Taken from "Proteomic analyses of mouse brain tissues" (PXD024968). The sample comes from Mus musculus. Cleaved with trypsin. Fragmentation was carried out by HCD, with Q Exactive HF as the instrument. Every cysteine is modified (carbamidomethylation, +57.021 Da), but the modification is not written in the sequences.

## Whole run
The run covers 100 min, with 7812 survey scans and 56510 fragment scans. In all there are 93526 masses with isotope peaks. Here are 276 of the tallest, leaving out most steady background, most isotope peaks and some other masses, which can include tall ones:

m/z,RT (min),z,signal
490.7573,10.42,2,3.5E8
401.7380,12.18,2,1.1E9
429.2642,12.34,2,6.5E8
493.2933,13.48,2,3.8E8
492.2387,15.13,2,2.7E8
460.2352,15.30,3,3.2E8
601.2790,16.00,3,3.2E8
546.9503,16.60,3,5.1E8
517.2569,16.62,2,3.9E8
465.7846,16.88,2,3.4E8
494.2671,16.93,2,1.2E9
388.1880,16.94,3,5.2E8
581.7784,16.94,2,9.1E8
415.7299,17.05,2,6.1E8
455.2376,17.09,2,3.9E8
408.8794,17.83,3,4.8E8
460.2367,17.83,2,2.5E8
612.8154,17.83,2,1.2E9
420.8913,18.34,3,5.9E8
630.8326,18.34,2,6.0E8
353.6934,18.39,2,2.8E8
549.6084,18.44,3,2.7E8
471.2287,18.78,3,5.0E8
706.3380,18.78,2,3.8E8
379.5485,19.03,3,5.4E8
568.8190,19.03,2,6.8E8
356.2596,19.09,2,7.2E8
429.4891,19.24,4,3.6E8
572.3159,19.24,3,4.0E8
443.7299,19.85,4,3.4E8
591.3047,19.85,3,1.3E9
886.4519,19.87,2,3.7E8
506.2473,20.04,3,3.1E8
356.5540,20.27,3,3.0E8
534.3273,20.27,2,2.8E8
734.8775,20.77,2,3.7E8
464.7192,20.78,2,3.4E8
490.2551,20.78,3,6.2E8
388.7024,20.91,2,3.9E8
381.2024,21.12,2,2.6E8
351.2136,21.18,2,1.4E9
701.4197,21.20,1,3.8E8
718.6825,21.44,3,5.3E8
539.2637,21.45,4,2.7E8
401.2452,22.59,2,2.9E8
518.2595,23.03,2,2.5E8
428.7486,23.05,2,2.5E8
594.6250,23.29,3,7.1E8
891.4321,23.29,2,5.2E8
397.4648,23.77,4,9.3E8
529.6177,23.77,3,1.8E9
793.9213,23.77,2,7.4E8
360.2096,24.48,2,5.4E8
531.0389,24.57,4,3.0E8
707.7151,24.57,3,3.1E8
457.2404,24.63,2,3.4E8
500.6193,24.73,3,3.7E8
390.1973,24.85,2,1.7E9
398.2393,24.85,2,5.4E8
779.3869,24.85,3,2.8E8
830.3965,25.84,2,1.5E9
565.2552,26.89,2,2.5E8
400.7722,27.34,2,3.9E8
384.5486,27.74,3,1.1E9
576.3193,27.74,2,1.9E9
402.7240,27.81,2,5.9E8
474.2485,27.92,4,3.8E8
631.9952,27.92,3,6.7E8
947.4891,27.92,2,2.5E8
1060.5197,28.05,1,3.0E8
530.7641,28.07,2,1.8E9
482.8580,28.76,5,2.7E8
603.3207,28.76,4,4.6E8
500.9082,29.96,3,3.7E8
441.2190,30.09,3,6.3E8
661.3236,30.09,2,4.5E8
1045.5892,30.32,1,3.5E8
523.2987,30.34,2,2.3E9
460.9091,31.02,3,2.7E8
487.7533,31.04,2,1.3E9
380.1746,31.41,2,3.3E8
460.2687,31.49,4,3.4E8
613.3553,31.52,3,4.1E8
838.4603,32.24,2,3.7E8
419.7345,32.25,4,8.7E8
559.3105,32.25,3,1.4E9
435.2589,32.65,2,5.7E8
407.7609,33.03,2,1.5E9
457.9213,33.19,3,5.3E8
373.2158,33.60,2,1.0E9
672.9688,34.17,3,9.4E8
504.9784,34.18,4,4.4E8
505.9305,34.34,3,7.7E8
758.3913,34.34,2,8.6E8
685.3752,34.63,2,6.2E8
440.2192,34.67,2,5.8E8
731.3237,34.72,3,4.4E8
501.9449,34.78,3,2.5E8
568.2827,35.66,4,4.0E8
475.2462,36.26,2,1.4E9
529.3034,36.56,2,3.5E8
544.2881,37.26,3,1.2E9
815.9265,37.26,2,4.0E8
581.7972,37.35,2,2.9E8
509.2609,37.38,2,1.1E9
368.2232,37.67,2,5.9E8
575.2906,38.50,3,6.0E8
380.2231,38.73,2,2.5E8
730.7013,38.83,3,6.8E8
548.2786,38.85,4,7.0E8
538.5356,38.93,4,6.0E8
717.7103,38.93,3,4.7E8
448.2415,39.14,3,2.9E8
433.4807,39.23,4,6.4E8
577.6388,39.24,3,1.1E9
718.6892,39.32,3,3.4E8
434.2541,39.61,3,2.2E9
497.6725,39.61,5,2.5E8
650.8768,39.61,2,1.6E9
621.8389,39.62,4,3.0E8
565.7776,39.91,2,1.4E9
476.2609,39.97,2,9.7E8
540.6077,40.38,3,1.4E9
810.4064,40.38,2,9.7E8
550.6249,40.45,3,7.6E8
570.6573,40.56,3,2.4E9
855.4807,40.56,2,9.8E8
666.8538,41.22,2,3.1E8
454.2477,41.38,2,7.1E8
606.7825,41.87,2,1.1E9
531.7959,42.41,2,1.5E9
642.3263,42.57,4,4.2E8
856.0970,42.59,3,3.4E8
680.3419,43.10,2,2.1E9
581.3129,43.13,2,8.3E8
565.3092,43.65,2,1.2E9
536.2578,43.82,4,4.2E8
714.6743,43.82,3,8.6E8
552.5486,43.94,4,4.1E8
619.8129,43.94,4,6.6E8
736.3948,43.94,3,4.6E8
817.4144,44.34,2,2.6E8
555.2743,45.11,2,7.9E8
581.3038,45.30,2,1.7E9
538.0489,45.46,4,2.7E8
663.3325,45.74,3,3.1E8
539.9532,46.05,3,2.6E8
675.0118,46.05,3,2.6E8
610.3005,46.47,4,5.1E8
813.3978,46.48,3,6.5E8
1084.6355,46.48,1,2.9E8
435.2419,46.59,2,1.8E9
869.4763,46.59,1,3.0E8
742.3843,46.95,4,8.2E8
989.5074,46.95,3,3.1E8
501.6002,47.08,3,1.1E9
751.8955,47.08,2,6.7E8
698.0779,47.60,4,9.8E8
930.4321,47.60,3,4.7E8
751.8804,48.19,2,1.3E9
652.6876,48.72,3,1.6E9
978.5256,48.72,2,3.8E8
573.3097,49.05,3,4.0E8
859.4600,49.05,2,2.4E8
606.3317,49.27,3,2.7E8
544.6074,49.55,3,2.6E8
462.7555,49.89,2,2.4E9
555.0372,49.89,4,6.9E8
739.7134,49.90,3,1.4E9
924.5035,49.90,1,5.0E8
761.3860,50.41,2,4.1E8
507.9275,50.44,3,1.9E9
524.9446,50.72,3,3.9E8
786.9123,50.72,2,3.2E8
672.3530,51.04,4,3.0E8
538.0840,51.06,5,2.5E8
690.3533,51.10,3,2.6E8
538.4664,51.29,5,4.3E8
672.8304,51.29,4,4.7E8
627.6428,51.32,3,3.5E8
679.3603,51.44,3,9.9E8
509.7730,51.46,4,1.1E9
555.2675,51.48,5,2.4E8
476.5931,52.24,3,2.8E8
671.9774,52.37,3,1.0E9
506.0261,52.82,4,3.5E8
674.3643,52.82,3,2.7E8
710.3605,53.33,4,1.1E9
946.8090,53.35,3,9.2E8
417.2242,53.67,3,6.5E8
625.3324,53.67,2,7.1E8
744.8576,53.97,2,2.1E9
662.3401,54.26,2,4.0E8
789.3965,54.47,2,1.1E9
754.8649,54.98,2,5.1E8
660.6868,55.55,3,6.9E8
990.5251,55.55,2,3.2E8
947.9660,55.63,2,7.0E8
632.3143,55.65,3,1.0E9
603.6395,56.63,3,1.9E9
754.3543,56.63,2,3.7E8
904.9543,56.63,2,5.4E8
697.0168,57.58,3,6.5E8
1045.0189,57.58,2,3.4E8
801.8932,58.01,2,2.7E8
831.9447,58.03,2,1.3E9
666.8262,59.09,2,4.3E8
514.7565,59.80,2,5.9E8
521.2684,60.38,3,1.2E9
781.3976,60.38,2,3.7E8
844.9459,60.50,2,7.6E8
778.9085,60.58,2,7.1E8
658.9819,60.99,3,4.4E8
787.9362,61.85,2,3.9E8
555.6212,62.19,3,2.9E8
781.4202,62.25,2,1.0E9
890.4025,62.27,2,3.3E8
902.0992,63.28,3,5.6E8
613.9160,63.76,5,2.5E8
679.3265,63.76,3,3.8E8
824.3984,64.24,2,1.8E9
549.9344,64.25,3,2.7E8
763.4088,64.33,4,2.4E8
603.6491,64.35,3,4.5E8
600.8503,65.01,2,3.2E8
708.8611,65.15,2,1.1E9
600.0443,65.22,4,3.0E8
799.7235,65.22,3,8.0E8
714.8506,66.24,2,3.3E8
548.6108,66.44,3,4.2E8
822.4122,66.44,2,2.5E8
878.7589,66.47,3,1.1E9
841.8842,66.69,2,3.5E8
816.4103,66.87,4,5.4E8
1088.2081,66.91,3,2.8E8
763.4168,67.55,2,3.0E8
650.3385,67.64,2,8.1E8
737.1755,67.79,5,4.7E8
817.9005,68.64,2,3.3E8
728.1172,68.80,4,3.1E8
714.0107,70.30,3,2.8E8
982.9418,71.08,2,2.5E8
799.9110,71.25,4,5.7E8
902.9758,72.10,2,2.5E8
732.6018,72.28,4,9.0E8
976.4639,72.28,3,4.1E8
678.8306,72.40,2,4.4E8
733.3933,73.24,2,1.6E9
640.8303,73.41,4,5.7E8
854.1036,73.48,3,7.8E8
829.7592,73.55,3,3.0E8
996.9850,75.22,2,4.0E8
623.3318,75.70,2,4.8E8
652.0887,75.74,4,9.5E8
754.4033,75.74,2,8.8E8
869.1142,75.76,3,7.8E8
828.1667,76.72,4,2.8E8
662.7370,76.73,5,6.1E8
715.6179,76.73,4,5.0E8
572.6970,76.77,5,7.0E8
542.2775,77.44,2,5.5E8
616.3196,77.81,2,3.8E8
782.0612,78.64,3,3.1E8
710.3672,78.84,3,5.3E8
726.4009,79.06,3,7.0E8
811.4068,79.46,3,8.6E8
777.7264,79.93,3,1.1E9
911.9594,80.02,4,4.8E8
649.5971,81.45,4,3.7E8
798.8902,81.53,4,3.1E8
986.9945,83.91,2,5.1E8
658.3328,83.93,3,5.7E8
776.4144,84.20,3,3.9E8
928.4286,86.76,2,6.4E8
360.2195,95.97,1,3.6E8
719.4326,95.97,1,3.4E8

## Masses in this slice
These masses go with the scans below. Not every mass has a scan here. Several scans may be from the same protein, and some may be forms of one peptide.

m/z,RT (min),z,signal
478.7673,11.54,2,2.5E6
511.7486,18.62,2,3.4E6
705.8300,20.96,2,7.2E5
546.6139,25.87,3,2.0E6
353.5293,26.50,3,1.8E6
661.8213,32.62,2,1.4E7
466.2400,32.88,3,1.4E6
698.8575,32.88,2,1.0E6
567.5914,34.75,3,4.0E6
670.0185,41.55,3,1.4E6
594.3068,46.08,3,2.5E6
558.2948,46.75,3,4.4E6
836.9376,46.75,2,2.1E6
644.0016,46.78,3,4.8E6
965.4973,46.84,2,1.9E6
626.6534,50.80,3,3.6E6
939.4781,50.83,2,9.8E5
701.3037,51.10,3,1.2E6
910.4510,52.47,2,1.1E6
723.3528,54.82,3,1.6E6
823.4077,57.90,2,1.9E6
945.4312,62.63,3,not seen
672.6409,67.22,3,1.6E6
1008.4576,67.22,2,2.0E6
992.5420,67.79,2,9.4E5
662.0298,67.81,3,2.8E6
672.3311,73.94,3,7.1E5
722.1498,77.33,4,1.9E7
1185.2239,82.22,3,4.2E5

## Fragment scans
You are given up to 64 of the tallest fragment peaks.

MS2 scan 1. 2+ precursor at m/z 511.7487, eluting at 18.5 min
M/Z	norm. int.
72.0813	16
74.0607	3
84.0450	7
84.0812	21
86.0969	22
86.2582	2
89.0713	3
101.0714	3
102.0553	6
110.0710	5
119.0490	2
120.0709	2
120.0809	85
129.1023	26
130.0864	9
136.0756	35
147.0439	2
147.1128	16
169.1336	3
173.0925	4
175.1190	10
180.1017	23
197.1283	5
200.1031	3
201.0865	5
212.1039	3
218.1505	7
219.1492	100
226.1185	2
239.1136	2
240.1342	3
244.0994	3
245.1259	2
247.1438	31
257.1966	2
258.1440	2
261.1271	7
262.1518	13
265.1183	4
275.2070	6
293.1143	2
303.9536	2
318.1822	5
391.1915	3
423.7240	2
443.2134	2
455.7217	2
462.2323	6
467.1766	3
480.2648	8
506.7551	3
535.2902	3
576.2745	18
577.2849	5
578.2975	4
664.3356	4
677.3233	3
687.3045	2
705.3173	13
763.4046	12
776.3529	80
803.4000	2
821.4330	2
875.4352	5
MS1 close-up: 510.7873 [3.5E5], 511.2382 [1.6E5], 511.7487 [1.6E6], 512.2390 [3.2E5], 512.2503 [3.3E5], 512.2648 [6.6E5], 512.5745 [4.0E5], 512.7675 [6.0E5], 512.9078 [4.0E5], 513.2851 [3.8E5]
Peptide call: FVAENAESR
Confidence in the match: confident
From: Obscurin (Obscn, A2AAJ9)
Fragment ions:
m/z 72.0813: immonium V
m/z 84.0450: immonium E-H2O
m/z 102.0553: immonium E
m/z 120.0809: immonium F
m/z 173.0925: AE-CO internal
m/z 175.1190: y1
m/z 201.0865: AE internal
m/z 219.1492: a2
m/z 245.1259: y2-NH3
m/z 247.1438: b2
m/z 262.1518: y2
m/z 318.1822: b3
m/z 391.1915: y3
m/z 462.2323: y4
m/z 576.2745: y5
m/z 687.3045: y6-H2O
m/z 705.3173: y6
m/z 776.3529: y7

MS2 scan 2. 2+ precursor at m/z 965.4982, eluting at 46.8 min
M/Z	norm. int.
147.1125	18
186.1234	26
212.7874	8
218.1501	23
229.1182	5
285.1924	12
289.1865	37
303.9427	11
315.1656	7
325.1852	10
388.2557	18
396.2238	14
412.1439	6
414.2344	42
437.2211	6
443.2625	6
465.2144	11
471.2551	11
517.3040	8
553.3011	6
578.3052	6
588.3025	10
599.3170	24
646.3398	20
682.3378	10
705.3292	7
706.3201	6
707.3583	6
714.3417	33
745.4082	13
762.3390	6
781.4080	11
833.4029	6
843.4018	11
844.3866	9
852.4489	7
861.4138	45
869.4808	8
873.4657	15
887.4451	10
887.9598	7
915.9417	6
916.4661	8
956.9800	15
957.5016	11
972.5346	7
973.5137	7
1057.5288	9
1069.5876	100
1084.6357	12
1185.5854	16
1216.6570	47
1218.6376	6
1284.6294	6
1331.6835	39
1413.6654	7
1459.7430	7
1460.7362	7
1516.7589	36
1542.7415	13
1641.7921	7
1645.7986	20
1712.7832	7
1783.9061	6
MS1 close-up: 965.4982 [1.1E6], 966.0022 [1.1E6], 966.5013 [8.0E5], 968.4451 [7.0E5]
Peptide call: VGKEGQDFPVQVEEVAAK
Confidence in the match: confident
From: Obscurin (Obscn, A2AAJ9)
Fragment ions:
m/z 147.1125: y1
m/z 186.1234: GK internal
m/z 218.1501: y2
m/z 229.1182: VE internal
m/z 285.1924: b3
m/z 289.1865: y3
m/z 315.1656: GKE internal
m/z 325.1852: PVQ internal
m/z 388.2557: y4
m/z 396.2238: b4-H2O
m/z 414.2344: b4
m/z 443.2625: a5
m/z 471.2551: b5
m/z 553.3011: PVQVE internal
m/z 599.3170: b6
m/z 646.3398: y6
m/z 682.3378: PVQVEE internal
m/z 707.3583: b13++
m/z 714.3417: b7
m/z 745.4082: y7
m/z 843.4018: b8-H2O
m/z 844.3866: b8-NH3
m/z 861.4138: b8
m/z 873.4657: y8
m/z 887.4451: y16++
m/z 956.9800: precursor-NH3++
m/z 972.5346: y9
m/z 1057.5288: b10
m/z 1069.5876: y10
m/z 1185.5854: b11
m/z 1216.6570: y11
m/z 1331.6835: y12
m/z 1459.7430: y13
m/z 1460.7362: y13 13C
m/z 1516.7589: y14
m/z 1542.7415: b14
m/z 1645.7986: y15

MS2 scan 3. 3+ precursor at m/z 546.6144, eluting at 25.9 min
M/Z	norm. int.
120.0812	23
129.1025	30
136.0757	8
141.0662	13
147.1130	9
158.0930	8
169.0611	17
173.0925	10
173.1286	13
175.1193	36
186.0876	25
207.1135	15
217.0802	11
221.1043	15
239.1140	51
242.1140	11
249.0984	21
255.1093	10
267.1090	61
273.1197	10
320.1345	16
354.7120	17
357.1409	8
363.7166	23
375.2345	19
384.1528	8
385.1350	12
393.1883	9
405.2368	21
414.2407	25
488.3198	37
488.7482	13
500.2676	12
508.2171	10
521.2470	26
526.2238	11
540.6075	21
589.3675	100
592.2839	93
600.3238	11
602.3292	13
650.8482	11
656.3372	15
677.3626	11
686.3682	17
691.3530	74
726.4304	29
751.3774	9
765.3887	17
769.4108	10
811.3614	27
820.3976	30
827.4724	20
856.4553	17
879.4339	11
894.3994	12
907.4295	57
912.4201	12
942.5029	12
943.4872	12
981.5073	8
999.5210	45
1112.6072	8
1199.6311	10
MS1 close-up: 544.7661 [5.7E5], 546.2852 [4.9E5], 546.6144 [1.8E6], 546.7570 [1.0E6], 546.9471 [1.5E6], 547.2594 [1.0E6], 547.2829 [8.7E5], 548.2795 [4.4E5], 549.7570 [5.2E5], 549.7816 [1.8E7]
Peptide call: HEATSLGDTHTLTVR
Confidence in the match: confident
From: Obscurin (Obscn, A2AAJ9)
Fragment ions:
m/z 158.0930: y1-NH3
m/z 173.0925: AT internal
m/z 175.1193: y1
m/z 217.0802: DT internal
m/z 239.1140: a2
m/z 249.0984: b2-H2O
m/z 267.1090: b2
m/z 320.1345: b3-H2O
m/z 354.7120: y6-H2O++
m/z 363.7166: y6++
m/z 375.2345: y3
m/z 405.2368: y7-H2O++
m/z 414.2407: y7++
m/z 488.3198: y4
m/z 500.2676: y9++
m/z 508.2171: b5-H2O
m/z 526.2238: b5
m/z 540.6075: precursor-H2O+++
m/z 589.3675: y5
m/z 600.3238: y11++
m/z 650.8482: y12++
m/z 677.3626: y13-H2O++
m/z 686.3682: y13++
m/z 726.4304: y6
m/z 811.3614: b8
m/z 827.4724: y7
m/z 894.3994: b9-H2O
m/z 942.5029: y8
m/z 981.5073: y9-H2O
m/z 999.5210: y9
m/z 1112.6072: y10
m/z 1199.6311: y11

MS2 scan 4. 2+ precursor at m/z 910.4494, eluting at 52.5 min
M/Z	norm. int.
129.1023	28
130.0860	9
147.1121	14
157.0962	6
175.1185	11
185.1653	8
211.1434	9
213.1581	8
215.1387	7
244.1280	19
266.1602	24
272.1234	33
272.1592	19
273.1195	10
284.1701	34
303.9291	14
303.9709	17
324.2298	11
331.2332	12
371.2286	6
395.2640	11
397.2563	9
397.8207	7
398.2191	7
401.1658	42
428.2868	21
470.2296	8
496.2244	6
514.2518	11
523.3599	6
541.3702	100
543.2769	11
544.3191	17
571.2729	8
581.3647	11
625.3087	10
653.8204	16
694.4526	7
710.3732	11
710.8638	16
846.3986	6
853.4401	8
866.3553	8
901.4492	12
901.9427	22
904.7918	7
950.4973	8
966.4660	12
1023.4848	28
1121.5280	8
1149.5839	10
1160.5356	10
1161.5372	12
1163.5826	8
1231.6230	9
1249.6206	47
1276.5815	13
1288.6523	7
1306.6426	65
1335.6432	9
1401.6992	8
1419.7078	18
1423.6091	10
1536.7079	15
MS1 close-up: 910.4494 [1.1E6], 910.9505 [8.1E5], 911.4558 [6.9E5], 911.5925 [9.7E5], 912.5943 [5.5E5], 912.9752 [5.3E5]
Peptide call: DGVELGPSDKYDFLHK
Confidence in the match: confident
From: Obscurin (Obscn, A2AAJ9)
Fragment ions:
m/z 129.1023: y1-H2O
m/z 130.0860: y1-NH3
m/z 147.1121: y1
m/z 157.0962: GV internal
m/z 244.1280: a3
m/z 266.1602: y2-H2O
m/z 272.1234: b3
m/z 284.1701: y2
m/z 397.2563: y3
m/z 398.2191: FLH internal
m/z 401.1658: b4
m/z 514.2518: b5
m/z 543.2769: a6
m/z 544.3191: y4
m/z 571.2729: b6
m/z 625.3087: y10++
m/z 653.8204: y11++
m/z 710.3732: y12++
m/z 901.4492: precursor-H2O++
m/z 901.9427: precursor-NH3++
m/z 950.4973: y7
m/z 1161.5372: b11
m/z 1231.6230: y10-H2O
m/z 1249.6206: y10
m/z 1276.5815: b12
m/z 1288.6523: y11-H2O
m/z 1306.6426: y11
m/z 1401.6992: y12-H2O
m/z 1419.7078: y12
m/z 1423.6091: b13
m/z 1536.7079: b14

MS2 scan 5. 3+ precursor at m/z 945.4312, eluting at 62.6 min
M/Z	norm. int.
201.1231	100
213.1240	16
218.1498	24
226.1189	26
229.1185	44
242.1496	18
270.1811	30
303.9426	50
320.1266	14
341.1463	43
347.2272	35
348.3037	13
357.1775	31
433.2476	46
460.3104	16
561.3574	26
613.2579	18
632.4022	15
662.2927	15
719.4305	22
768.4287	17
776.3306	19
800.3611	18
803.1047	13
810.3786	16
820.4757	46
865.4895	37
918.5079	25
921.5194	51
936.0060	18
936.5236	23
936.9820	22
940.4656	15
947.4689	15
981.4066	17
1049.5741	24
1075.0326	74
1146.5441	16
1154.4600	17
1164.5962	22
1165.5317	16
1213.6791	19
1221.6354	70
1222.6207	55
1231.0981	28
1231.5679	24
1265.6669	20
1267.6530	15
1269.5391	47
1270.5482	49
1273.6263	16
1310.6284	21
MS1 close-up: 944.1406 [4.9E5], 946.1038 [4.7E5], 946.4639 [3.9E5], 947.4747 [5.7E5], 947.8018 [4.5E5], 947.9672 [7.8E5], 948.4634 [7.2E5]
Peptide call: DLQPQDSGQYSCSFGDQTTSATLTVK
Confidence in the match: probable
From: Obscurin (Obscn, A2AAJ9)
Fragment ions:
m/z 201.1231: a2
m/z 229.1185: b2
m/z 341.1463: PQD internal
m/z 347.2272: y3
m/z 357.1775: b3
m/z 460.3104: y4
m/z 561.3574: y5
m/z 613.2579: PQDSGQ internal
m/z 632.4022: y6
m/z 719.4305: y7
m/z 820.4757: y8
m/z 921.5194: y9
m/z 1049.5741: y10
m/z 1164.5962: y11
m/z 1221.6354: y12

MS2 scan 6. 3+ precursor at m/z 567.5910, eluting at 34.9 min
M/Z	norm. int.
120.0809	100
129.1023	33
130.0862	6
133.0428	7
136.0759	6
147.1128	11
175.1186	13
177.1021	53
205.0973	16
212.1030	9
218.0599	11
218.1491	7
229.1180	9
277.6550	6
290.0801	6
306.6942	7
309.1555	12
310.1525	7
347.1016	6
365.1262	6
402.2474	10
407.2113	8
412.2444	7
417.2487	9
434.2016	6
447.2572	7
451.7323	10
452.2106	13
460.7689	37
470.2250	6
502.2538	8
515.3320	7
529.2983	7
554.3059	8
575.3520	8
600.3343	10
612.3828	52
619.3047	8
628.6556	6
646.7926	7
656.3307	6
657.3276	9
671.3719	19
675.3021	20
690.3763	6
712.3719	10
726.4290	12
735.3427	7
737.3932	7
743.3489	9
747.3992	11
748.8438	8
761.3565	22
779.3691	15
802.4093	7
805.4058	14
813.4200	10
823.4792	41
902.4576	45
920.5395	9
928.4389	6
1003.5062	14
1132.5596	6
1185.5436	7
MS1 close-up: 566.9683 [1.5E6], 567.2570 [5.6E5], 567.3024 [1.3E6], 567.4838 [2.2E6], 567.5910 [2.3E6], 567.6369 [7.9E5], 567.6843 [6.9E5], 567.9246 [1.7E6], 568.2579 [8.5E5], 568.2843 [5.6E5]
Peptide call: GFFGCETPDDKTQAK
Confidence in the match: confident
From: Obscurin (Obscn, A2AAJ9)
Fragment ions:
m/z 120.0809: immonium F
m/z 129.1023: y1-H2O
m/z 130.0862: y1-NH3
m/z 133.0428: immonium C(cam)
m/z 147.1128: y1
m/z 177.1021: a2
m/z 205.0973: b2
m/z 218.1491: y2
m/z 347.1016: GCE internal
m/z 365.1262: FGC internal
m/z 447.2572: y4
m/z 451.7323: y8++
m/z 502.2538: y9++
m/z 575.3520: y5
m/z 646.7926: y11++
m/z 675.3021: y12++
m/z 690.3763: y6
m/z 748.8438: y13++
m/z 805.4058: y7
m/z 902.4576: y8
m/z 1003.5062: y9

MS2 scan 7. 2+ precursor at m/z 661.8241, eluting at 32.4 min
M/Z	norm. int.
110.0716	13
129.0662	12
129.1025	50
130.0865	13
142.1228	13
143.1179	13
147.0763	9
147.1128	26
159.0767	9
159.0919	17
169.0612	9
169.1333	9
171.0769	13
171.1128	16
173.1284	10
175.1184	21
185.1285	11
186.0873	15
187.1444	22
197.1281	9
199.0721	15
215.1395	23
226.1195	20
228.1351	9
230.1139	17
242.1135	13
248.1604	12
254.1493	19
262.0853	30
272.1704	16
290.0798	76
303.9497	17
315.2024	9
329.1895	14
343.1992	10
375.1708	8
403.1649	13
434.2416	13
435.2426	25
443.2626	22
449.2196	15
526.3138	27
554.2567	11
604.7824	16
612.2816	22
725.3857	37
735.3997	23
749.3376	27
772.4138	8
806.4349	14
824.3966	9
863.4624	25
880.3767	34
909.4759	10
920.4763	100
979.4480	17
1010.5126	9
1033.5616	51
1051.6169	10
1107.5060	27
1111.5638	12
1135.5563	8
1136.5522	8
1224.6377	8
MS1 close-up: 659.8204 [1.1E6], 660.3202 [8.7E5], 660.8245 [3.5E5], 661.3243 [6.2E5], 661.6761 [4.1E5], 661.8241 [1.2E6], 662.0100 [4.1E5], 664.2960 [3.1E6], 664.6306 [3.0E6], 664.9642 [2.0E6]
Peptide call: CEIGGASSSSIVR
Confidence in the match: probable
From: Obscurin (Obscn, A2AAJ9)
Fragment ions:
m/z 175.1184: y1
m/z 186.0873: GGA internal
m/z 228.1351: IGG internal
m/z 262.0853: a2
m/z 290.0798: b2
m/z 375.1708: a3
m/z 403.1649: b3
m/z 735.3997: y7
m/z 806.4349: y8
m/z 863.4624: y9
m/z 920.4763: y10
m/z 1033.5616: y11
Likely co-fragmented peptide: LTGAVMHYGNMK (2+), giving y1 147.1128, b2 215.1395, b4 343.1992, y4 449.2196, y5 612.2816, y6 749.3376, y7 880.3767, y8 979.4480, y10 1107.5060

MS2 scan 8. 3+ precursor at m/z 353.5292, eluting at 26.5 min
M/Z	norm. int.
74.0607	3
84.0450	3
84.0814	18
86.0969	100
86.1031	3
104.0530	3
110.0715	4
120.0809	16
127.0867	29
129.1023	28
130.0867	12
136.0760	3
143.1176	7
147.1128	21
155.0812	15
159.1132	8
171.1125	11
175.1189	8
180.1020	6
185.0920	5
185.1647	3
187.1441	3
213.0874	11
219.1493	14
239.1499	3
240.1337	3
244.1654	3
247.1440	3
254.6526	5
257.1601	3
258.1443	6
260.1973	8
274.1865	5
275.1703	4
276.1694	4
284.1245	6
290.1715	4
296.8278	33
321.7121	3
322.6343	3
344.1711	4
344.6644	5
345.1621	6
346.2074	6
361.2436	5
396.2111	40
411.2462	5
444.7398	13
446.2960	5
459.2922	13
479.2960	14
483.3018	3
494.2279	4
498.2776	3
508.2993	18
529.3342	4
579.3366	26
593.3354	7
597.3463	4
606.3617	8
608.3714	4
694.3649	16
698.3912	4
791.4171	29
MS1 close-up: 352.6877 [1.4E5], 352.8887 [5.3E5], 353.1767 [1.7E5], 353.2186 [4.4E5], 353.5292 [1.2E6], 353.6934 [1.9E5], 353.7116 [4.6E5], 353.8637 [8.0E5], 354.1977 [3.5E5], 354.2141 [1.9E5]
Peptide call: LGPPDAPHVR
Confidence in the match: confident
From: Obscurin (Obscn, A2AAJ9)
Fragment ions:
m/z 86.0969: immonium L/I
m/z 110.0715: immonium H
m/z 127.0867: GP-CO internal
m/z 143.1176: a2
m/z 155.0812: GP internal
m/z 171.1125: b2
m/z 175.1189: y1
m/z 185.0920: PD-CO internal
m/z 213.0874: PD internal
m/z 254.6526: y4++
m/z 257.1601: y2-NH3
m/z 274.1865: y2
m/z 284.1245: PDA internal
m/z 290.1715: y5++
m/z 296.8278: y8+++
m/z 396.2111: y7++
m/z 411.2462: y3
m/z 444.7398: y8++
m/z 508.2993: y4
m/z 579.3366: y5
m/z 694.3649: y6
m/z 791.4171: y7

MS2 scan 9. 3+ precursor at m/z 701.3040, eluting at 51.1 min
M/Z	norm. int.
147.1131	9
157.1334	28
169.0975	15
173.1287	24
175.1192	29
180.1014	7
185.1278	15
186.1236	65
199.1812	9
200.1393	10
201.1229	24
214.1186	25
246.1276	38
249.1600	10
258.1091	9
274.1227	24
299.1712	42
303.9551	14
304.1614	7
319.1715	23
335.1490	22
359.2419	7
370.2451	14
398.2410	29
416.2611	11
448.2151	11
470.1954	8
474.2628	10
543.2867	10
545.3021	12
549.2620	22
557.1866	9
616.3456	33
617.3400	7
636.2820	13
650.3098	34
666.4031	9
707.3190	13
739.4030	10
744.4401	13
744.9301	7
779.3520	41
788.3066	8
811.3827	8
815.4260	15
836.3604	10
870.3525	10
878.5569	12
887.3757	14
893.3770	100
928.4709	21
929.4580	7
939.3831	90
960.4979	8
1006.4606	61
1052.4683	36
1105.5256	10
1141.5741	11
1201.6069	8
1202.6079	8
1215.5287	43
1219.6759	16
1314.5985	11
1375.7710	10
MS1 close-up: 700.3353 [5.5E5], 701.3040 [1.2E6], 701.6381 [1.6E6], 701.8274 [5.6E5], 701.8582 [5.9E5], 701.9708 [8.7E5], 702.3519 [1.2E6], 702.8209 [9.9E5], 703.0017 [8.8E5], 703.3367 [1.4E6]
Peptide call: NVSADDDAVYICETTEGSR
Confidence in the match: confident
From: Obscurin (Obscn, A2AAJ9)
Fragment ions:
m/z 175.1192: y1
m/z 186.1236: a2
m/z 214.1186: b2
m/z 319.1715: y3
m/z 448.2151: y4
m/z 470.1954: y8++
m/z 549.2620: y5
m/z 650.3098: y6
m/z 779.3520: y7
m/z 788.3066: b8
m/z 870.3525: b9-NH3
m/z 887.3757: b9
m/z 939.3831: y8
m/z 1052.4683: y9
m/z 1215.5287: y10
m/z 1314.5985: y11

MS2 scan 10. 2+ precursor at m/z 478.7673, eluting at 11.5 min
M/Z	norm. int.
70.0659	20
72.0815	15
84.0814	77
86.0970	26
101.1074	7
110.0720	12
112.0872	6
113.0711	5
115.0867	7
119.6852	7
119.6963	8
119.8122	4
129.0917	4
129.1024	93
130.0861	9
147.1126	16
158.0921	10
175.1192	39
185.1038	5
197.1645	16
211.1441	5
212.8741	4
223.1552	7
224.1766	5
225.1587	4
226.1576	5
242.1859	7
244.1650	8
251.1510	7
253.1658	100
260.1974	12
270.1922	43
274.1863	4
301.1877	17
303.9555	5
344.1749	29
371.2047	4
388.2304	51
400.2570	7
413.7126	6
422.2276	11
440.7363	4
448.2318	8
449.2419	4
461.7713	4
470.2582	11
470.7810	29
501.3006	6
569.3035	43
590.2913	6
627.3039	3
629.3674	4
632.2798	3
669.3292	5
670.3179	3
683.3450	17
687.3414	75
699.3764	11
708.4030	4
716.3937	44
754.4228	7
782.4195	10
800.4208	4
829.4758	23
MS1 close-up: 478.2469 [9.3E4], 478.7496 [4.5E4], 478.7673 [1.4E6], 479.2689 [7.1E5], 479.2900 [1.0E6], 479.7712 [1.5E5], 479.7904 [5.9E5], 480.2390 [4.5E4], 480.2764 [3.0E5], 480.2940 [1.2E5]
Peptide call: LRPSDNVR
Confidence in the match: confident
From: a variant or close relative of Obscurin (Obscn, A2AAJ9)
Fragment ions:
m/z 70.0659: immonium P
m/z 72.0815: immonium V
m/z 86.0970: immonium L/I
m/z 112.0872: immonium R-NH3
m/z 158.0921: y1-NH3
m/z 175.1192: y1
m/z 253.1658: b2-NH3
m/z 270.1922: b2
m/z 274.1863: y2
m/z 344.1749: y6++
m/z 371.2047: y3-NH3
m/z 388.2304: y3
m/z 413.7126: y7-NH3++
m/z 422.2276: y7++
m/z 470.2582: precursor-NH3++
m/z 569.3035: b5
m/z 590.2913: y5
m/z 669.3292: y6-H2O
m/z 670.3179: y6-NH3
m/z 683.3450: b6
m/z 687.3414: y6
m/z 754.4228: a7
m/z 782.4195: b7
Likely co-fragmented peptide: KLSQTVGPK (2+), giving y1 147.1126, b2 242.1859, y2 244.1650, y3 301.1877, y4 400.2570, y5 501.3006, y7 716.3937, y8 829.4758

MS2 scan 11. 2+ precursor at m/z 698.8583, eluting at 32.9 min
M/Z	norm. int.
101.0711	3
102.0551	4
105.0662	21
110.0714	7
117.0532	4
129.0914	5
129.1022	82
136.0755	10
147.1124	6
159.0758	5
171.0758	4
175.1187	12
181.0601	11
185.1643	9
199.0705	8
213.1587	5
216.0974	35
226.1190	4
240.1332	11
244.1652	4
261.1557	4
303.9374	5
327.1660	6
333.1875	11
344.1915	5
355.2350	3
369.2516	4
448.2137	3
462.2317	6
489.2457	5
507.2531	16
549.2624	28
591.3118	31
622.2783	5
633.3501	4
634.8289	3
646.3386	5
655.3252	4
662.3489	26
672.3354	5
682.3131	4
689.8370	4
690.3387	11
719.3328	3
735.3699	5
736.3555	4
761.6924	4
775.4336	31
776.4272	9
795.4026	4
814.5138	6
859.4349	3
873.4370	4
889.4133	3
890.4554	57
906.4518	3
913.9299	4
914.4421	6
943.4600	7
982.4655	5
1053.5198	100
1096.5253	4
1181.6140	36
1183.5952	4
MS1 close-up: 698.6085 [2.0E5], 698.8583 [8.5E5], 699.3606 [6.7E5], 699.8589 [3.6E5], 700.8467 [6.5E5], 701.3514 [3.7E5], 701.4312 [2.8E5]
Peptide call: SQKYDLLSEGTR
Confidence in the match: confident
From: Obscurin (Obscn, A2AAJ9)
Fragment ions:
m/z 101.0711: immonium Q
m/z 102.0551: immonium E
m/z 136.0755: immonium Y
m/z 159.0758: GT internal
m/z 175.1187: y1
m/z 199.0705: b2-NH3
m/z 216.0974: b2
m/z 327.1660: b3-NH3
m/z 333.1875: y3
m/z 344.1915: b3
m/z 462.2317: y4
m/z 489.2457: b4-H2O
m/z 507.2531: b4
m/z 549.2624: y5
m/z 591.3118: y10++
m/z 622.2783: b5
m/z 646.3386: y11-H2O++
m/z 662.3489: y6
m/z 690.3387: precursor-NH3++
m/z 735.3699: b6
m/z 775.4336: y7
m/z 873.4370: y8-NH3
m/z 890.4554: y8
m/z 1053.5198: y9
m/z 1181.6140: y10

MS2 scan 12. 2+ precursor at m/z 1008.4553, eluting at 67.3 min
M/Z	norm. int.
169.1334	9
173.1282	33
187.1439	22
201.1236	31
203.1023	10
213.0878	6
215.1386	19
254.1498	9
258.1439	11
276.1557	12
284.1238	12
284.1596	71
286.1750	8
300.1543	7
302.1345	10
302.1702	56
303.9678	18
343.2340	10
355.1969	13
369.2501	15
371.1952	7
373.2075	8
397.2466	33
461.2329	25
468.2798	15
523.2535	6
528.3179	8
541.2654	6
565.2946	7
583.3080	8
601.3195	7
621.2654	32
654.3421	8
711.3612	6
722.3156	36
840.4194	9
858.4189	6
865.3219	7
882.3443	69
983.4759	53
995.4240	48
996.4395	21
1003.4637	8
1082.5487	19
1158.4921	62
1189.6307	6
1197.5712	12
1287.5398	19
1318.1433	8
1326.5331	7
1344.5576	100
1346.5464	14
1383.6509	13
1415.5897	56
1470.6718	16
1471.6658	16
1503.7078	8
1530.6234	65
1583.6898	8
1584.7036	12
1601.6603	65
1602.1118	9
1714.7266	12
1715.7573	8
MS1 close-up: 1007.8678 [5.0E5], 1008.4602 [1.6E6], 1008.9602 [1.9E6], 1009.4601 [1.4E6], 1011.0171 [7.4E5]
Peptide call: SLTIADAGEYLCTCGQEK
Confidence in the match: confident
From: Obscurin (Obscn, A2AAJ9)
Fragment ions:
m/z 173.1282: a2
m/z 187.1439: LT-CO internal
m/z 201.1236: b2
m/z 215.1386: LT internal
m/z 258.1439: y2-H2O
m/z 276.1557: y2
m/z 284.1596: b3-H2O
m/z 286.1750: TIA internal
m/z 300.1543: IAD internal
m/z 302.1702: b3
m/z 371.1952: IADA internal
m/z 397.2466: b4-H2O
m/z 461.2329: y4
m/z 468.2798: b5-H2O
m/z 583.3080: b6-H2O
m/z 601.3195: b6
m/z 621.2654: y5
m/z 654.3421: b7-H2O
m/z 711.3612: b8-H2O
m/z 722.3156: y6
m/z 840.4194: b9-H2O
m/z 858.4189: b9
m/z 865.3219: y7-NH3
m/z 882.3443: y7
m/z 995.4240: y8
m/z 1003.4637: b10-H2O
m/z 1158.4921: y9
m/z 1287.5398: y10
m/z 1326.5331: y11-H2O
m/z 1344.5576: y11
m/z 1415.5897: y12
m/z 1530.6234: y13
m/z 1601.6603: y14
m/z 1714.7266: y15
Likely co-fragmented peptide: ETAMLSWDVPENDGGAPVK (2+), giving b3 302.1345, y3 343.2340, y6 528.3179, y10 983.4759, y11 1082.5487, y12 1197.5712, y13 1383.6509

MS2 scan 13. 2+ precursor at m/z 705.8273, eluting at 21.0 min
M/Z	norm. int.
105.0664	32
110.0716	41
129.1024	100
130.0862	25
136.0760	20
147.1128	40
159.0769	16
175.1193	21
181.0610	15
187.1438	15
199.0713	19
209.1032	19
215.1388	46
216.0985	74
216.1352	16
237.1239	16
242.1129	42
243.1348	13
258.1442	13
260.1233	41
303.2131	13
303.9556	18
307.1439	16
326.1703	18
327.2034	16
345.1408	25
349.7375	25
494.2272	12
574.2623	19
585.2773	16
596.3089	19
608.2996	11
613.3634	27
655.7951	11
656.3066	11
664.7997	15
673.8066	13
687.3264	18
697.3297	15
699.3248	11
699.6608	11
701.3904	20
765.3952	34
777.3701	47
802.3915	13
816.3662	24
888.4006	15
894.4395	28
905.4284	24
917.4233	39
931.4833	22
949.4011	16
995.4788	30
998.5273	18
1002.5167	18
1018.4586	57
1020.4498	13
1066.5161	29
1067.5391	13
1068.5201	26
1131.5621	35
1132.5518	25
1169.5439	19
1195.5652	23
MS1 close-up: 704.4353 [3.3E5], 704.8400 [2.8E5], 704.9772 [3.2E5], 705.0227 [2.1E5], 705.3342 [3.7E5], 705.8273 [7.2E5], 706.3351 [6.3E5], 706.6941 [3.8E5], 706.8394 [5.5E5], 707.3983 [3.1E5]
Peptide call: SQEATEGTM[+15.9949]ATLR
Confidence in the match: confident
From: Obscurin (Obscn, A2AAJ9)
Fragment ions:
m/z 175.1193: y1
m/z 199.0713: b2-NH3
m/z 216.0985: b2
m/z 345.1408: b3
m/z 701.3904: y7-CH4SO
m/z 765.3952: y7
m/z 894.4395: y8
m/z 931.4833: y9-CH4SO
m/z 995.4788: y9
m/z 1002.5167: y10-CH4SO
m/z 1066.5161: y10
m/z 1131.5621: y11-CH4SO
m/z 1195.5652: y11

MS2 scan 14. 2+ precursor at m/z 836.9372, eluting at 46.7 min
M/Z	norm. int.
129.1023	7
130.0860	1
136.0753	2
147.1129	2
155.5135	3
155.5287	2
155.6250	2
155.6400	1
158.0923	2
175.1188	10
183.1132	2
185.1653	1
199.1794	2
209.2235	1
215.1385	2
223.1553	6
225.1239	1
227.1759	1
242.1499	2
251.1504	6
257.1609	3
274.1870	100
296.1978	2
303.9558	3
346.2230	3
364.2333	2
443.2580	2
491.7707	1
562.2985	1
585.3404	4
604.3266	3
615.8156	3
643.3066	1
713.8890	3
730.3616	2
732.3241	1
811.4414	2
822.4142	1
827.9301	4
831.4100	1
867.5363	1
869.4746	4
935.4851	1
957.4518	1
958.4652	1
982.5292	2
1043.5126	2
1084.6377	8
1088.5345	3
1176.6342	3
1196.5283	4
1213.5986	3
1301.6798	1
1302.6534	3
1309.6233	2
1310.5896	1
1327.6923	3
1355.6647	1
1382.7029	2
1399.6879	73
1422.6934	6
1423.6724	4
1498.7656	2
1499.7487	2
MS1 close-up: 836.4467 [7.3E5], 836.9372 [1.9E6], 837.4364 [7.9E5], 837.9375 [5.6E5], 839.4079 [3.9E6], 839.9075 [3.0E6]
Peptide call: VTLECELSRPVDVR
Confidence in the match: probable
From: Obscurin (Obscn, A2AAJ9)
Fragment ions:
m/z 158.0923: y1-NH3
m/z 175.1188: y1
m/z 183.1132: b2-H2O
m/z 215.1385: TL internal
m/z 257.1609: y2-NH3
m/z 274.1870: y2
m/z 296.1978: b3-H2O
m/z 585.3404: y5
m/z 615.8156: y10++
m/z 732.3241: b6
m/z 811.4414: y7-NH3
m/z 827.9301: precursor-H2O++
m/z 1088.5345: b9
m/z 1213.5986: y10-NH3
m/z 1399.6879: b12
m/z 1498.7656: b13

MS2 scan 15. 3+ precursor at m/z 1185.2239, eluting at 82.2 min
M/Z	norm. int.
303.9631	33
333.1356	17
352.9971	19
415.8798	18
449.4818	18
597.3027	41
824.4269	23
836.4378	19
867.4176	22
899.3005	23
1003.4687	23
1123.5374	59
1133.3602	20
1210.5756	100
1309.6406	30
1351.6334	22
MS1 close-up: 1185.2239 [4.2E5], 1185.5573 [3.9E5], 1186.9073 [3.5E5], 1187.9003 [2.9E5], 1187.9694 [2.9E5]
Peptide call: FTSGLSAMVAEEGQEATFQCVVSPSDAGVTWYK as its M+1 isotope
Confidence in the match: possible
From: Obscurin (Obscn, A2AAJ9), if the peptide is right
Fragment ions:
m/z 597.3027: y4
m/z 824.4269: y7
m/z 1123.5374: y10
m/z 1210.5756: y11
m/z 1309.6406: y12

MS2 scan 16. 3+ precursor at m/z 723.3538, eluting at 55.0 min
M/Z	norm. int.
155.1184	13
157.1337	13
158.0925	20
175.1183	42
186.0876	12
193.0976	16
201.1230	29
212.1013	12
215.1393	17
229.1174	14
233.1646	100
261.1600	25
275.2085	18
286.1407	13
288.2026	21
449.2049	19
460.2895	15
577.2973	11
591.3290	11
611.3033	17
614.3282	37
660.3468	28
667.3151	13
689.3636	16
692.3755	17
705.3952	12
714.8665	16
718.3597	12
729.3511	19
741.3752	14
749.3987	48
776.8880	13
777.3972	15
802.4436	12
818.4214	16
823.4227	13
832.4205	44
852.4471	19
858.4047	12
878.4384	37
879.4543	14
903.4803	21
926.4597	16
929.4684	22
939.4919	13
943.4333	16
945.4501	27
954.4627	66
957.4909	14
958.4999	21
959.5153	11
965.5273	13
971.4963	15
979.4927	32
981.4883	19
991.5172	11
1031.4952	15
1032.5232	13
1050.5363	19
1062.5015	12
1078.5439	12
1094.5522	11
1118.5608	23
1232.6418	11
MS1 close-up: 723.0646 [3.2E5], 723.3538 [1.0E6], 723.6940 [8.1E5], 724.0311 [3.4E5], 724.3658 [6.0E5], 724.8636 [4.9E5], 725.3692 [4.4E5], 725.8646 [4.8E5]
Peptide call: FIEDLRSQEATEGTMATLR
Confidence in the match: probable
From: Obscurin (Obscn, A2AAJ9)
Fragment ions:
m/z 158.0925: y1-NH3
m/z 175.1183: y1
m/z 201.1230: DL-CO internal
m/z 215.1393: TL internal
m/z 229.1174: DL internal
m/z 233.1646: a2
m/z 261.1600: b2
m/z 288.2026: y2
m/z 460.2895: y4
m/z 591.3290: y5
m/z 692.3755: y6
m/z 749.3987: y7
m/z 823.4227: y15-H2O++
m/z 832.4205: y15++
m/z 878.4384: y8
m/z 945.4501: y17-H2O++
m/z 954.4627: y17++
m/z 971.4963: b8-H2O
m/z 979.4927: y9
m/z 1032.5232: y10-H2O
m/z 1050.5363: y10
m/z 1118.5608: b9

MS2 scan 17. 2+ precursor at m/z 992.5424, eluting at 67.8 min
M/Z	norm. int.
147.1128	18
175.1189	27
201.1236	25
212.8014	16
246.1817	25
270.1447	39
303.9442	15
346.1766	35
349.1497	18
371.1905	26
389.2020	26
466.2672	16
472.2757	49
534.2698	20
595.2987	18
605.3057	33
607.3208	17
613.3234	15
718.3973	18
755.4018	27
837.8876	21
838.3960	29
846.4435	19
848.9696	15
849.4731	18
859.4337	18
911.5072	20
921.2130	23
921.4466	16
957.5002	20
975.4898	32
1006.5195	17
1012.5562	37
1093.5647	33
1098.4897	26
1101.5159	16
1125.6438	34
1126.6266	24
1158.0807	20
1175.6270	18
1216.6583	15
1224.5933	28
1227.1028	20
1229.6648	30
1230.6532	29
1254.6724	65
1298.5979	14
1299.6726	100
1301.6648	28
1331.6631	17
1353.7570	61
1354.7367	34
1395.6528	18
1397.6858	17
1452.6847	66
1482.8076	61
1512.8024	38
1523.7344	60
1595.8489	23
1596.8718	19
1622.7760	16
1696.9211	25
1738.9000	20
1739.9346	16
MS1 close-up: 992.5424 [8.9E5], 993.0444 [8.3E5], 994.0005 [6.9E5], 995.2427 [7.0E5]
Peptide call: TSVTLEVELTRPWPEVK
Confidence in the match: confident
From: Obscurin (Obscn, A2AAJ9)
Fragment ions:
m/z 147.1128: y1
m/z 246.1817: y2
m/z 270.1447: b3-H2O
m/z 371.1905: b4-H2O
m/z 389.2020: b4
m/z 472.2757: y4
m/z 613.3234: b6-H2O
m/z 755.4018: y6
m/z 848.9696: y14++
m/z 849.4731: y14++ 13C
m/z 859.4337: b8
m/z 911.5072: y7
m/z 1012.5562: y8
m/z 1125.6438: y9
m/z 1229.6648: b11
m/z 1254.6724: y10
m/z 1353.7570: y11
m/z 1482.8076: y12
m/z 1512.8024: b13
m/z 1595.8489: y13
m/z 1696.9211: y14
m/z 1738.9000: b15

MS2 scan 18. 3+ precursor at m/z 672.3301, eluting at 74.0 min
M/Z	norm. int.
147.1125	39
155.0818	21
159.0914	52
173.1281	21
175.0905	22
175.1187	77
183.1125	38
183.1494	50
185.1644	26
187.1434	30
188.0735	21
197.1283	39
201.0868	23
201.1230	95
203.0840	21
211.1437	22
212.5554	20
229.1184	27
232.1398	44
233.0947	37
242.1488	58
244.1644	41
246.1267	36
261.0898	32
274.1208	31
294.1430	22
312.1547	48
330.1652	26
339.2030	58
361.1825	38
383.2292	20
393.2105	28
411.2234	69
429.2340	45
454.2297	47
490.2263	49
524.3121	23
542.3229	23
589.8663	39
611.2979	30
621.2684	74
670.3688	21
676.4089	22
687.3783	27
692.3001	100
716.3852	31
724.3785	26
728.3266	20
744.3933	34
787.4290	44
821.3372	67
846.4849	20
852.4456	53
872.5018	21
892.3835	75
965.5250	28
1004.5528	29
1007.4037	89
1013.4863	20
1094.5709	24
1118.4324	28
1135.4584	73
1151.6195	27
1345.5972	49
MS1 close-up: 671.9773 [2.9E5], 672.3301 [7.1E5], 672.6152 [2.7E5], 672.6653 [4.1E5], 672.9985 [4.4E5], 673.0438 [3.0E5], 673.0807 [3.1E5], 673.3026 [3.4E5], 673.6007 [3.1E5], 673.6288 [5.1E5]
Peptide call: EVTVIQPLQDAEAMEEGR
Confidence in the match: confident
From: Obscurin (Obscn, A2AAJ9)
Fragment ions:
m/z 175.0905: AM-CO internal
m/z 175.1187: y1
m/z 183.1494: PL-CO internal
m/z 201.0868: AE internal
m/z 201.1230: a2
m/z 203.0840: AM internal
m/z 211.1437: PL internal
m/z 229.1184: b2
m/z 232.1398: y2
m/z 233.0947: ME-CO internal
m/z 242.1488: IQ internal
m/z 261.0898: ME internal
m/z 312.1547: b3-H2O
m/z 330.1652: b3
m/z 339.2030: IQP internal
m/z 361.1825: y3
m/z 411.2234: b4-H2O
m/z 429.2340: b4
m/z 454.2297: PLQD internal
m/z 490.2263: y4
m/z 524.3121: b5-H2O
m/z 542.3229: b5
m/z 621.2684: y5
m/z 670.3688: b6
m/z 692.3001: y6
m/z 728.3266: y13-H2O++
m/z 821.3372: y7
m/z 892.3835: y8
m/z 1007.4037: y9
m/z 1118.4324: y10-NH3
m/z 1135.4584: y10
m/z 1345.5972: y12

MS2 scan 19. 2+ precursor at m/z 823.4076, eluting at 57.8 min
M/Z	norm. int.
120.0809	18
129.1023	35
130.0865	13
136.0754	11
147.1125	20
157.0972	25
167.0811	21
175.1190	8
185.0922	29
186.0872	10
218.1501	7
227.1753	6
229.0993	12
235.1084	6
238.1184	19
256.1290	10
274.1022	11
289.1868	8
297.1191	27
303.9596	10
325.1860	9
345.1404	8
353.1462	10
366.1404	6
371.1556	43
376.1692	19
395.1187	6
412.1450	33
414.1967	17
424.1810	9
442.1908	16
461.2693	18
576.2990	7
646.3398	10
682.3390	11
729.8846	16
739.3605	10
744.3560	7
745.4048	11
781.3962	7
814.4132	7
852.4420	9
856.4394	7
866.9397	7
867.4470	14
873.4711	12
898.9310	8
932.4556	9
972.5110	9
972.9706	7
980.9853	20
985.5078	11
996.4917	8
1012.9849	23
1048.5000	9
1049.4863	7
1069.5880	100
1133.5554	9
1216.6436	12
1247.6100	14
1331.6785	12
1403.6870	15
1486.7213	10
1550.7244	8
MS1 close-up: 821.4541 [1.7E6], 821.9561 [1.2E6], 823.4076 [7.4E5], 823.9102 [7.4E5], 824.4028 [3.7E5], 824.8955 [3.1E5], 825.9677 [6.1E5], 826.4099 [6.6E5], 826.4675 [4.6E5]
Against scan 2, this peptide measures about 284.18 Da lighter. Recurring here: scan 2's y2, y3, y6, y7, y8, y10, y11 and y12.
Peptide call: EGQDFPVQVEEVAAK
Confidence in the match: confident
From: Obscurin (Obscn, A2AAJ9)
Fragment ions:
m/z 120.0809: immonium F
m/z 129.1023: y1-H2O
m/z 130.0865: y1-NH3
m/z 147.1125: y1
m/z 218.1501: y2
m/z 289.1868: y3
m/z 297.1191: b3-H2O
m/z 325.1860: PVQ internal
m/z 412.1450: b4-H2O
m/z 646.3398: y6
m/z 682.3390: PVQVEE internal
m/z 745.4048: y7
m/z 856.4394: y8-NH3
m/z 873.4711: y8
m/z 1069.5880: y10
m/z 1216.6436: y11
m/z 1331.6785: y12

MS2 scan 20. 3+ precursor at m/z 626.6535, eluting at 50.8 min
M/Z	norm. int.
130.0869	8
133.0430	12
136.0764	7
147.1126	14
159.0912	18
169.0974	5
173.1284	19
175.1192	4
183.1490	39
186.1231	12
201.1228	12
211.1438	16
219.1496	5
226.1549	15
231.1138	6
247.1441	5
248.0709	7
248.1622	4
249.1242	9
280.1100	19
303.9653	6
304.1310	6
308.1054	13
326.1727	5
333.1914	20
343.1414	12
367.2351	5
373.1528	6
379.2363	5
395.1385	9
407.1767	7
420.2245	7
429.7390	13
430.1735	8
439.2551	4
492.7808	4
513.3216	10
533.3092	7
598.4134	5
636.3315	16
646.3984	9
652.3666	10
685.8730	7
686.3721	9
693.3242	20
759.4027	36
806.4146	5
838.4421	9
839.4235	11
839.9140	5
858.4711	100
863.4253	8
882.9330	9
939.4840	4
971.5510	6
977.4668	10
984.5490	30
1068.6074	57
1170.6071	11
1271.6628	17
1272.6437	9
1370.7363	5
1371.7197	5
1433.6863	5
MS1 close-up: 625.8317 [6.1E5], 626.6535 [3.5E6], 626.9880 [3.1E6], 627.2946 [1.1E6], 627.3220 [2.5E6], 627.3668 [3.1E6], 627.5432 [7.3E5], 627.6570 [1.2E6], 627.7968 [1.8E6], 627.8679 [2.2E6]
Peptide call: LSCFVTGEPKPETVWK
Confidence in the match: confident
From: Obscurin (Obscn, A2AAJ9)
Fragment ions:
m/z 130.0869: y1-NH3
m/z 133.0430: immonium C(cam)
m/z 147.1126: y1
m/z 159.0912: immonium W
m/z 173.1284: a2
m/z 201.1228: b2
m/z 333.1914: y2
m/z 343.1414: b3-H2O
m/z 395.1385: SCF internal
m/z 407.1767: CFV internal
m/z 492.7808: y8++
m/z 533.3092: y4
m/z 636.3315: y11++
m/z 652.3666: PKPETV internal
m/z 685.8730: y12++
m/z 686.3721: y12++ 13C
m/z 759.4027: y6
m/z 839.4235: y14++
m/z 882.9330: y15++
m/z 984.5490: y8
m/z 1170.6071: y10
m/z 1271.6628: y11
m/z 1370.7363: y12

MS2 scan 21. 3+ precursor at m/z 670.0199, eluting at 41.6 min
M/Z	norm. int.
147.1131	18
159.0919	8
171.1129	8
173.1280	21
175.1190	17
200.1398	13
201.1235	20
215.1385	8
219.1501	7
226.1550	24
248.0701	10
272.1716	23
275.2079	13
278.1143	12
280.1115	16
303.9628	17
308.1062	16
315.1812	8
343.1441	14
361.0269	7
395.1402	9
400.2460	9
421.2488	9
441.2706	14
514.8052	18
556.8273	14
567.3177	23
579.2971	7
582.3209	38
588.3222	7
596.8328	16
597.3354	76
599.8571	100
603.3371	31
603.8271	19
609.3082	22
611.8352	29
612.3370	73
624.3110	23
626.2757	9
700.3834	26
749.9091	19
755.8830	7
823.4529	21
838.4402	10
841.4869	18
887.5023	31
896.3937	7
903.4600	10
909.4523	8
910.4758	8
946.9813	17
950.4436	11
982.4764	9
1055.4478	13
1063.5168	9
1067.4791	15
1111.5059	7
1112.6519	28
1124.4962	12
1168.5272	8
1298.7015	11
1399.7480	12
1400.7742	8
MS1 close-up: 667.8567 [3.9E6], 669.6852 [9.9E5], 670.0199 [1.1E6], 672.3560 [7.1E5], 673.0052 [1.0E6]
Peptide call: LSCFVTGEPKPETVWKK as its M+2 isotope
Confidence in the match: confident
From: Obscurin (Obscn, A2AAJ9)
Fragment ions:
m/z 147.1131: y1
m/z 159.0919: immonium W
m/z 173.1280: a2
m/z 201.1235: b2
m/z 272.1716: y4-NH3++
m/z 275.2079: y2
m/z 343.1441: b3-H2O
m/z 395.1402: SCF internal
m/z 556.8273: y9++
m/z 612.3370: y10-H2O++
m/z 700.3834: y12++
m/z 749.9091: y13++
m/z 823.4529: y14++
m/z 887.5023: y7
m/z 903.4600: y15++
m/z 946.9813: y16++
m/z 1112.6519: y9
m/z 1298.7015: y11
m/z 1399.7480: y12

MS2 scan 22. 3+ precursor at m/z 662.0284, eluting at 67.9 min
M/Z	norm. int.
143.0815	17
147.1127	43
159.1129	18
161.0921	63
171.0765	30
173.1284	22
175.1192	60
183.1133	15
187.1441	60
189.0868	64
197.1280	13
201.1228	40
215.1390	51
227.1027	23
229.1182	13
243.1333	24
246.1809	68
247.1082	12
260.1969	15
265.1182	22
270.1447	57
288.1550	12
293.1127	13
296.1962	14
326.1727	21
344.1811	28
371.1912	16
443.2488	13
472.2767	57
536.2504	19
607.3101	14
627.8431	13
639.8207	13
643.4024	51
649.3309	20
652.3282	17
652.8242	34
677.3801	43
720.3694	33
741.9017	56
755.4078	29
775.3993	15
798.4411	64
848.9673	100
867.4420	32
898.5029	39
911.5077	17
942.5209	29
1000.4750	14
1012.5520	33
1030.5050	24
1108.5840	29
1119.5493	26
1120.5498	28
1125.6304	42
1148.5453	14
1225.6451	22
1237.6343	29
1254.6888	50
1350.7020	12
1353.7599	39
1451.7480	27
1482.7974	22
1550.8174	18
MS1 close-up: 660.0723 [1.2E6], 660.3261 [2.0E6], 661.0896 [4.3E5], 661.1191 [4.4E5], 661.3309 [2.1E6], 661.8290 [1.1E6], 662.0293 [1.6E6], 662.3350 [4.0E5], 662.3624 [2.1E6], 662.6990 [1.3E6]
Same neutral mass as scan 17, at another charge and at about the same time. Recurring here: that scan's y6, y7, y8, y9, y10, y11, y12 and y14++.
Peptide call: TSVTLEVELTRPWPEVK
Confidence in the match: confident
From: Obscurin (Obscn, A2AAJ9)
Fragment ions:
m/z 147.1127: y1
m/z 161.0921: a2
m/z 171.0765: b2-H2O
m/z 173.1284: VT-CO internal
m/z 183.1133: VT-H2O internal
m/z 187.1441: TL-CO internal
m/z 189.0868: b2
m/z 197.1280: TL-H2O internal
m/z 201.1228: VT internal
m/z 215.1390: TL internal
m/z 227.1027: PE internal
m/z 229.1182: EV internal
m/z 243.1333: LE internal
m/z 246.1809: y2
m/z 270.1447: b3-H2O
m/z 288.1550: b3
m/z 326.1727: PEV internal
m/z 344.1811: TLE internal
m/z 371.1912: b4-H2O
m/z 443.2488: VTLE internal
m/z 472.2767: y4
m/z 627.8431: y10++
m/z 677.3801: y11++
m/z 741.9017: y12++
m/z 755.4078: y6
m/z 798.4411: y13++
m/z 848.9673: y14++
m/z 898.5029: y15++
m/z 911.5077: y7
m/z 1012.5520: y8
m/z 1125.6304: y9
m/z 1254.6888: y10
m/z 1353.7599: y11
m/z 1482.7974: y12

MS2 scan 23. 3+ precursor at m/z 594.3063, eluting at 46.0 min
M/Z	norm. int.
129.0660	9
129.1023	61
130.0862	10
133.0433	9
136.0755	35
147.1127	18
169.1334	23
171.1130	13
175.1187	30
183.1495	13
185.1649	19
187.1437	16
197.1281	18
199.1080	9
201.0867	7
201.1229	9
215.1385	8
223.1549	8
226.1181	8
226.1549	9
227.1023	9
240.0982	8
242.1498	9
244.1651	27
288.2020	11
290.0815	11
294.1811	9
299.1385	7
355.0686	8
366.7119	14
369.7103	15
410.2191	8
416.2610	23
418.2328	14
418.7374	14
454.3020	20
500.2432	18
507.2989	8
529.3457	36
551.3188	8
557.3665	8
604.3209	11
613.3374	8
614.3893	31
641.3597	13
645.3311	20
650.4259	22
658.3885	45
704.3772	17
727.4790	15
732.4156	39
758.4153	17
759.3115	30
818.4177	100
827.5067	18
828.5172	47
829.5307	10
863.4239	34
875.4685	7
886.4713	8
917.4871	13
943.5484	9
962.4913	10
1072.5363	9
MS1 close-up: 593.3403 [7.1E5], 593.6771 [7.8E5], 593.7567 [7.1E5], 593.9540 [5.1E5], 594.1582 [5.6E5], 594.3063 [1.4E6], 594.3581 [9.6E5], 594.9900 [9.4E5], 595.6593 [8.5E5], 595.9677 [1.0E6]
Peptide call: YSLKQDGAVCELQIR as its M+1 isotope
Confidence in the match: confident
From: Obscurin (Obscn, A2AAJ9)
Fragment ions:
m/z 133.0433: immonium C(cam)
m/z 136.0755: immonium Y
m/z 175.1187: y1
m/z 288.2020: y2
m/z 416.2610: y3
m/z 529.3457: y4
m/z 641.3597: y5-NH3
m/z 658.3885: y5
m/z 818.4177: y6
m/z 863.4239: b8
m/z 917.4871: y7
m/z 962.4913: b9

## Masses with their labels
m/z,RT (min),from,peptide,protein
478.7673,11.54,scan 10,LRPSDNVR,a variant or close relative of Obscn
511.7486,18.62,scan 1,FVAENAESR,Obscn
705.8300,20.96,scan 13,SQEATEGTM[+15.9949]ATLR,Obscn
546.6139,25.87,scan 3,HEATSLGDTHTLTVR,Obscn
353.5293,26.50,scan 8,LGPPDAPHVR,Obscn
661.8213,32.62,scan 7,CEIGGASSSSIVR,Obscn
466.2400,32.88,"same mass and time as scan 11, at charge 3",SQKYDLLSEGTR,Obscn
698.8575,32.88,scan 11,SQKYDLLSEGTR,Obscn
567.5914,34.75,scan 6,GFFGCETPDDKTQAK,Obscn
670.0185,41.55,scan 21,LSCFVTGEPKPETVWKK as its M+2 isotope,Obscn
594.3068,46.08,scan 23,YSLKQDGAVCELQIR as its M+1 isotope,Obscn
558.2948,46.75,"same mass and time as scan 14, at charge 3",VTLECELSRPVDVR,Obscn
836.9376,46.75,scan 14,VTLECELSRPVDVR,Obscn
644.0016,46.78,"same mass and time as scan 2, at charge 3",VGKEGQDFPVQVEEVAAK,Obscn
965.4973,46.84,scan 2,VGKEGQDFPVQVEEVAAK,Obscn
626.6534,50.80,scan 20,LSCFVTGEPKPETVWK,Obscn
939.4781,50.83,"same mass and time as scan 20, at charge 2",LSCFVTGEPKPETVWK,Obscn
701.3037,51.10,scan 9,NVSADDDAVYICETTEGSR,Obscn
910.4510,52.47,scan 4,DGVELGPSDKYDFLHK,Obscn
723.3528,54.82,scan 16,FIEDLRSQEATEGTMATLR,Obscn
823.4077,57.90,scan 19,EGQDFPVQVEEVAAK,Obscn
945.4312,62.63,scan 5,DLQPQDSGQYSCSFGDQTTSATLTVK,Obscn
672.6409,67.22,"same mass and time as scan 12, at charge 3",SLTIADAGEYLCTCGQEK,Obscn
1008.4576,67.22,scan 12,SLTIADAGEYLCTCGQEK,Obscn
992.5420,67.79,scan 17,TSVTLEVELTRPWPEVK,Obscn
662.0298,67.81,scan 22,TSVTLEVELTRPWPEVK,Obscn
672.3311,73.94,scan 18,EVTVIQPLQDAEAMEEGR,Obscn
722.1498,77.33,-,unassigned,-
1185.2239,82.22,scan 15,FTSGLSAMVAEEGQEATFQCVVSPSDAGVTWYK as its M+1 isotope (uncertain),"Obscn, if the peptide is right"

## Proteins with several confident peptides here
- Scans 1, 2, 3, 4, 5, 6, 7, 8, 9, 10, 11, 12, 13, 14, 16, 17, 18, 19, 20, 21, 22 and 23: 21 peptides of Obscurin (Obscn, A2AAJ9) or of its close relatives. Scan 15 may belong here too.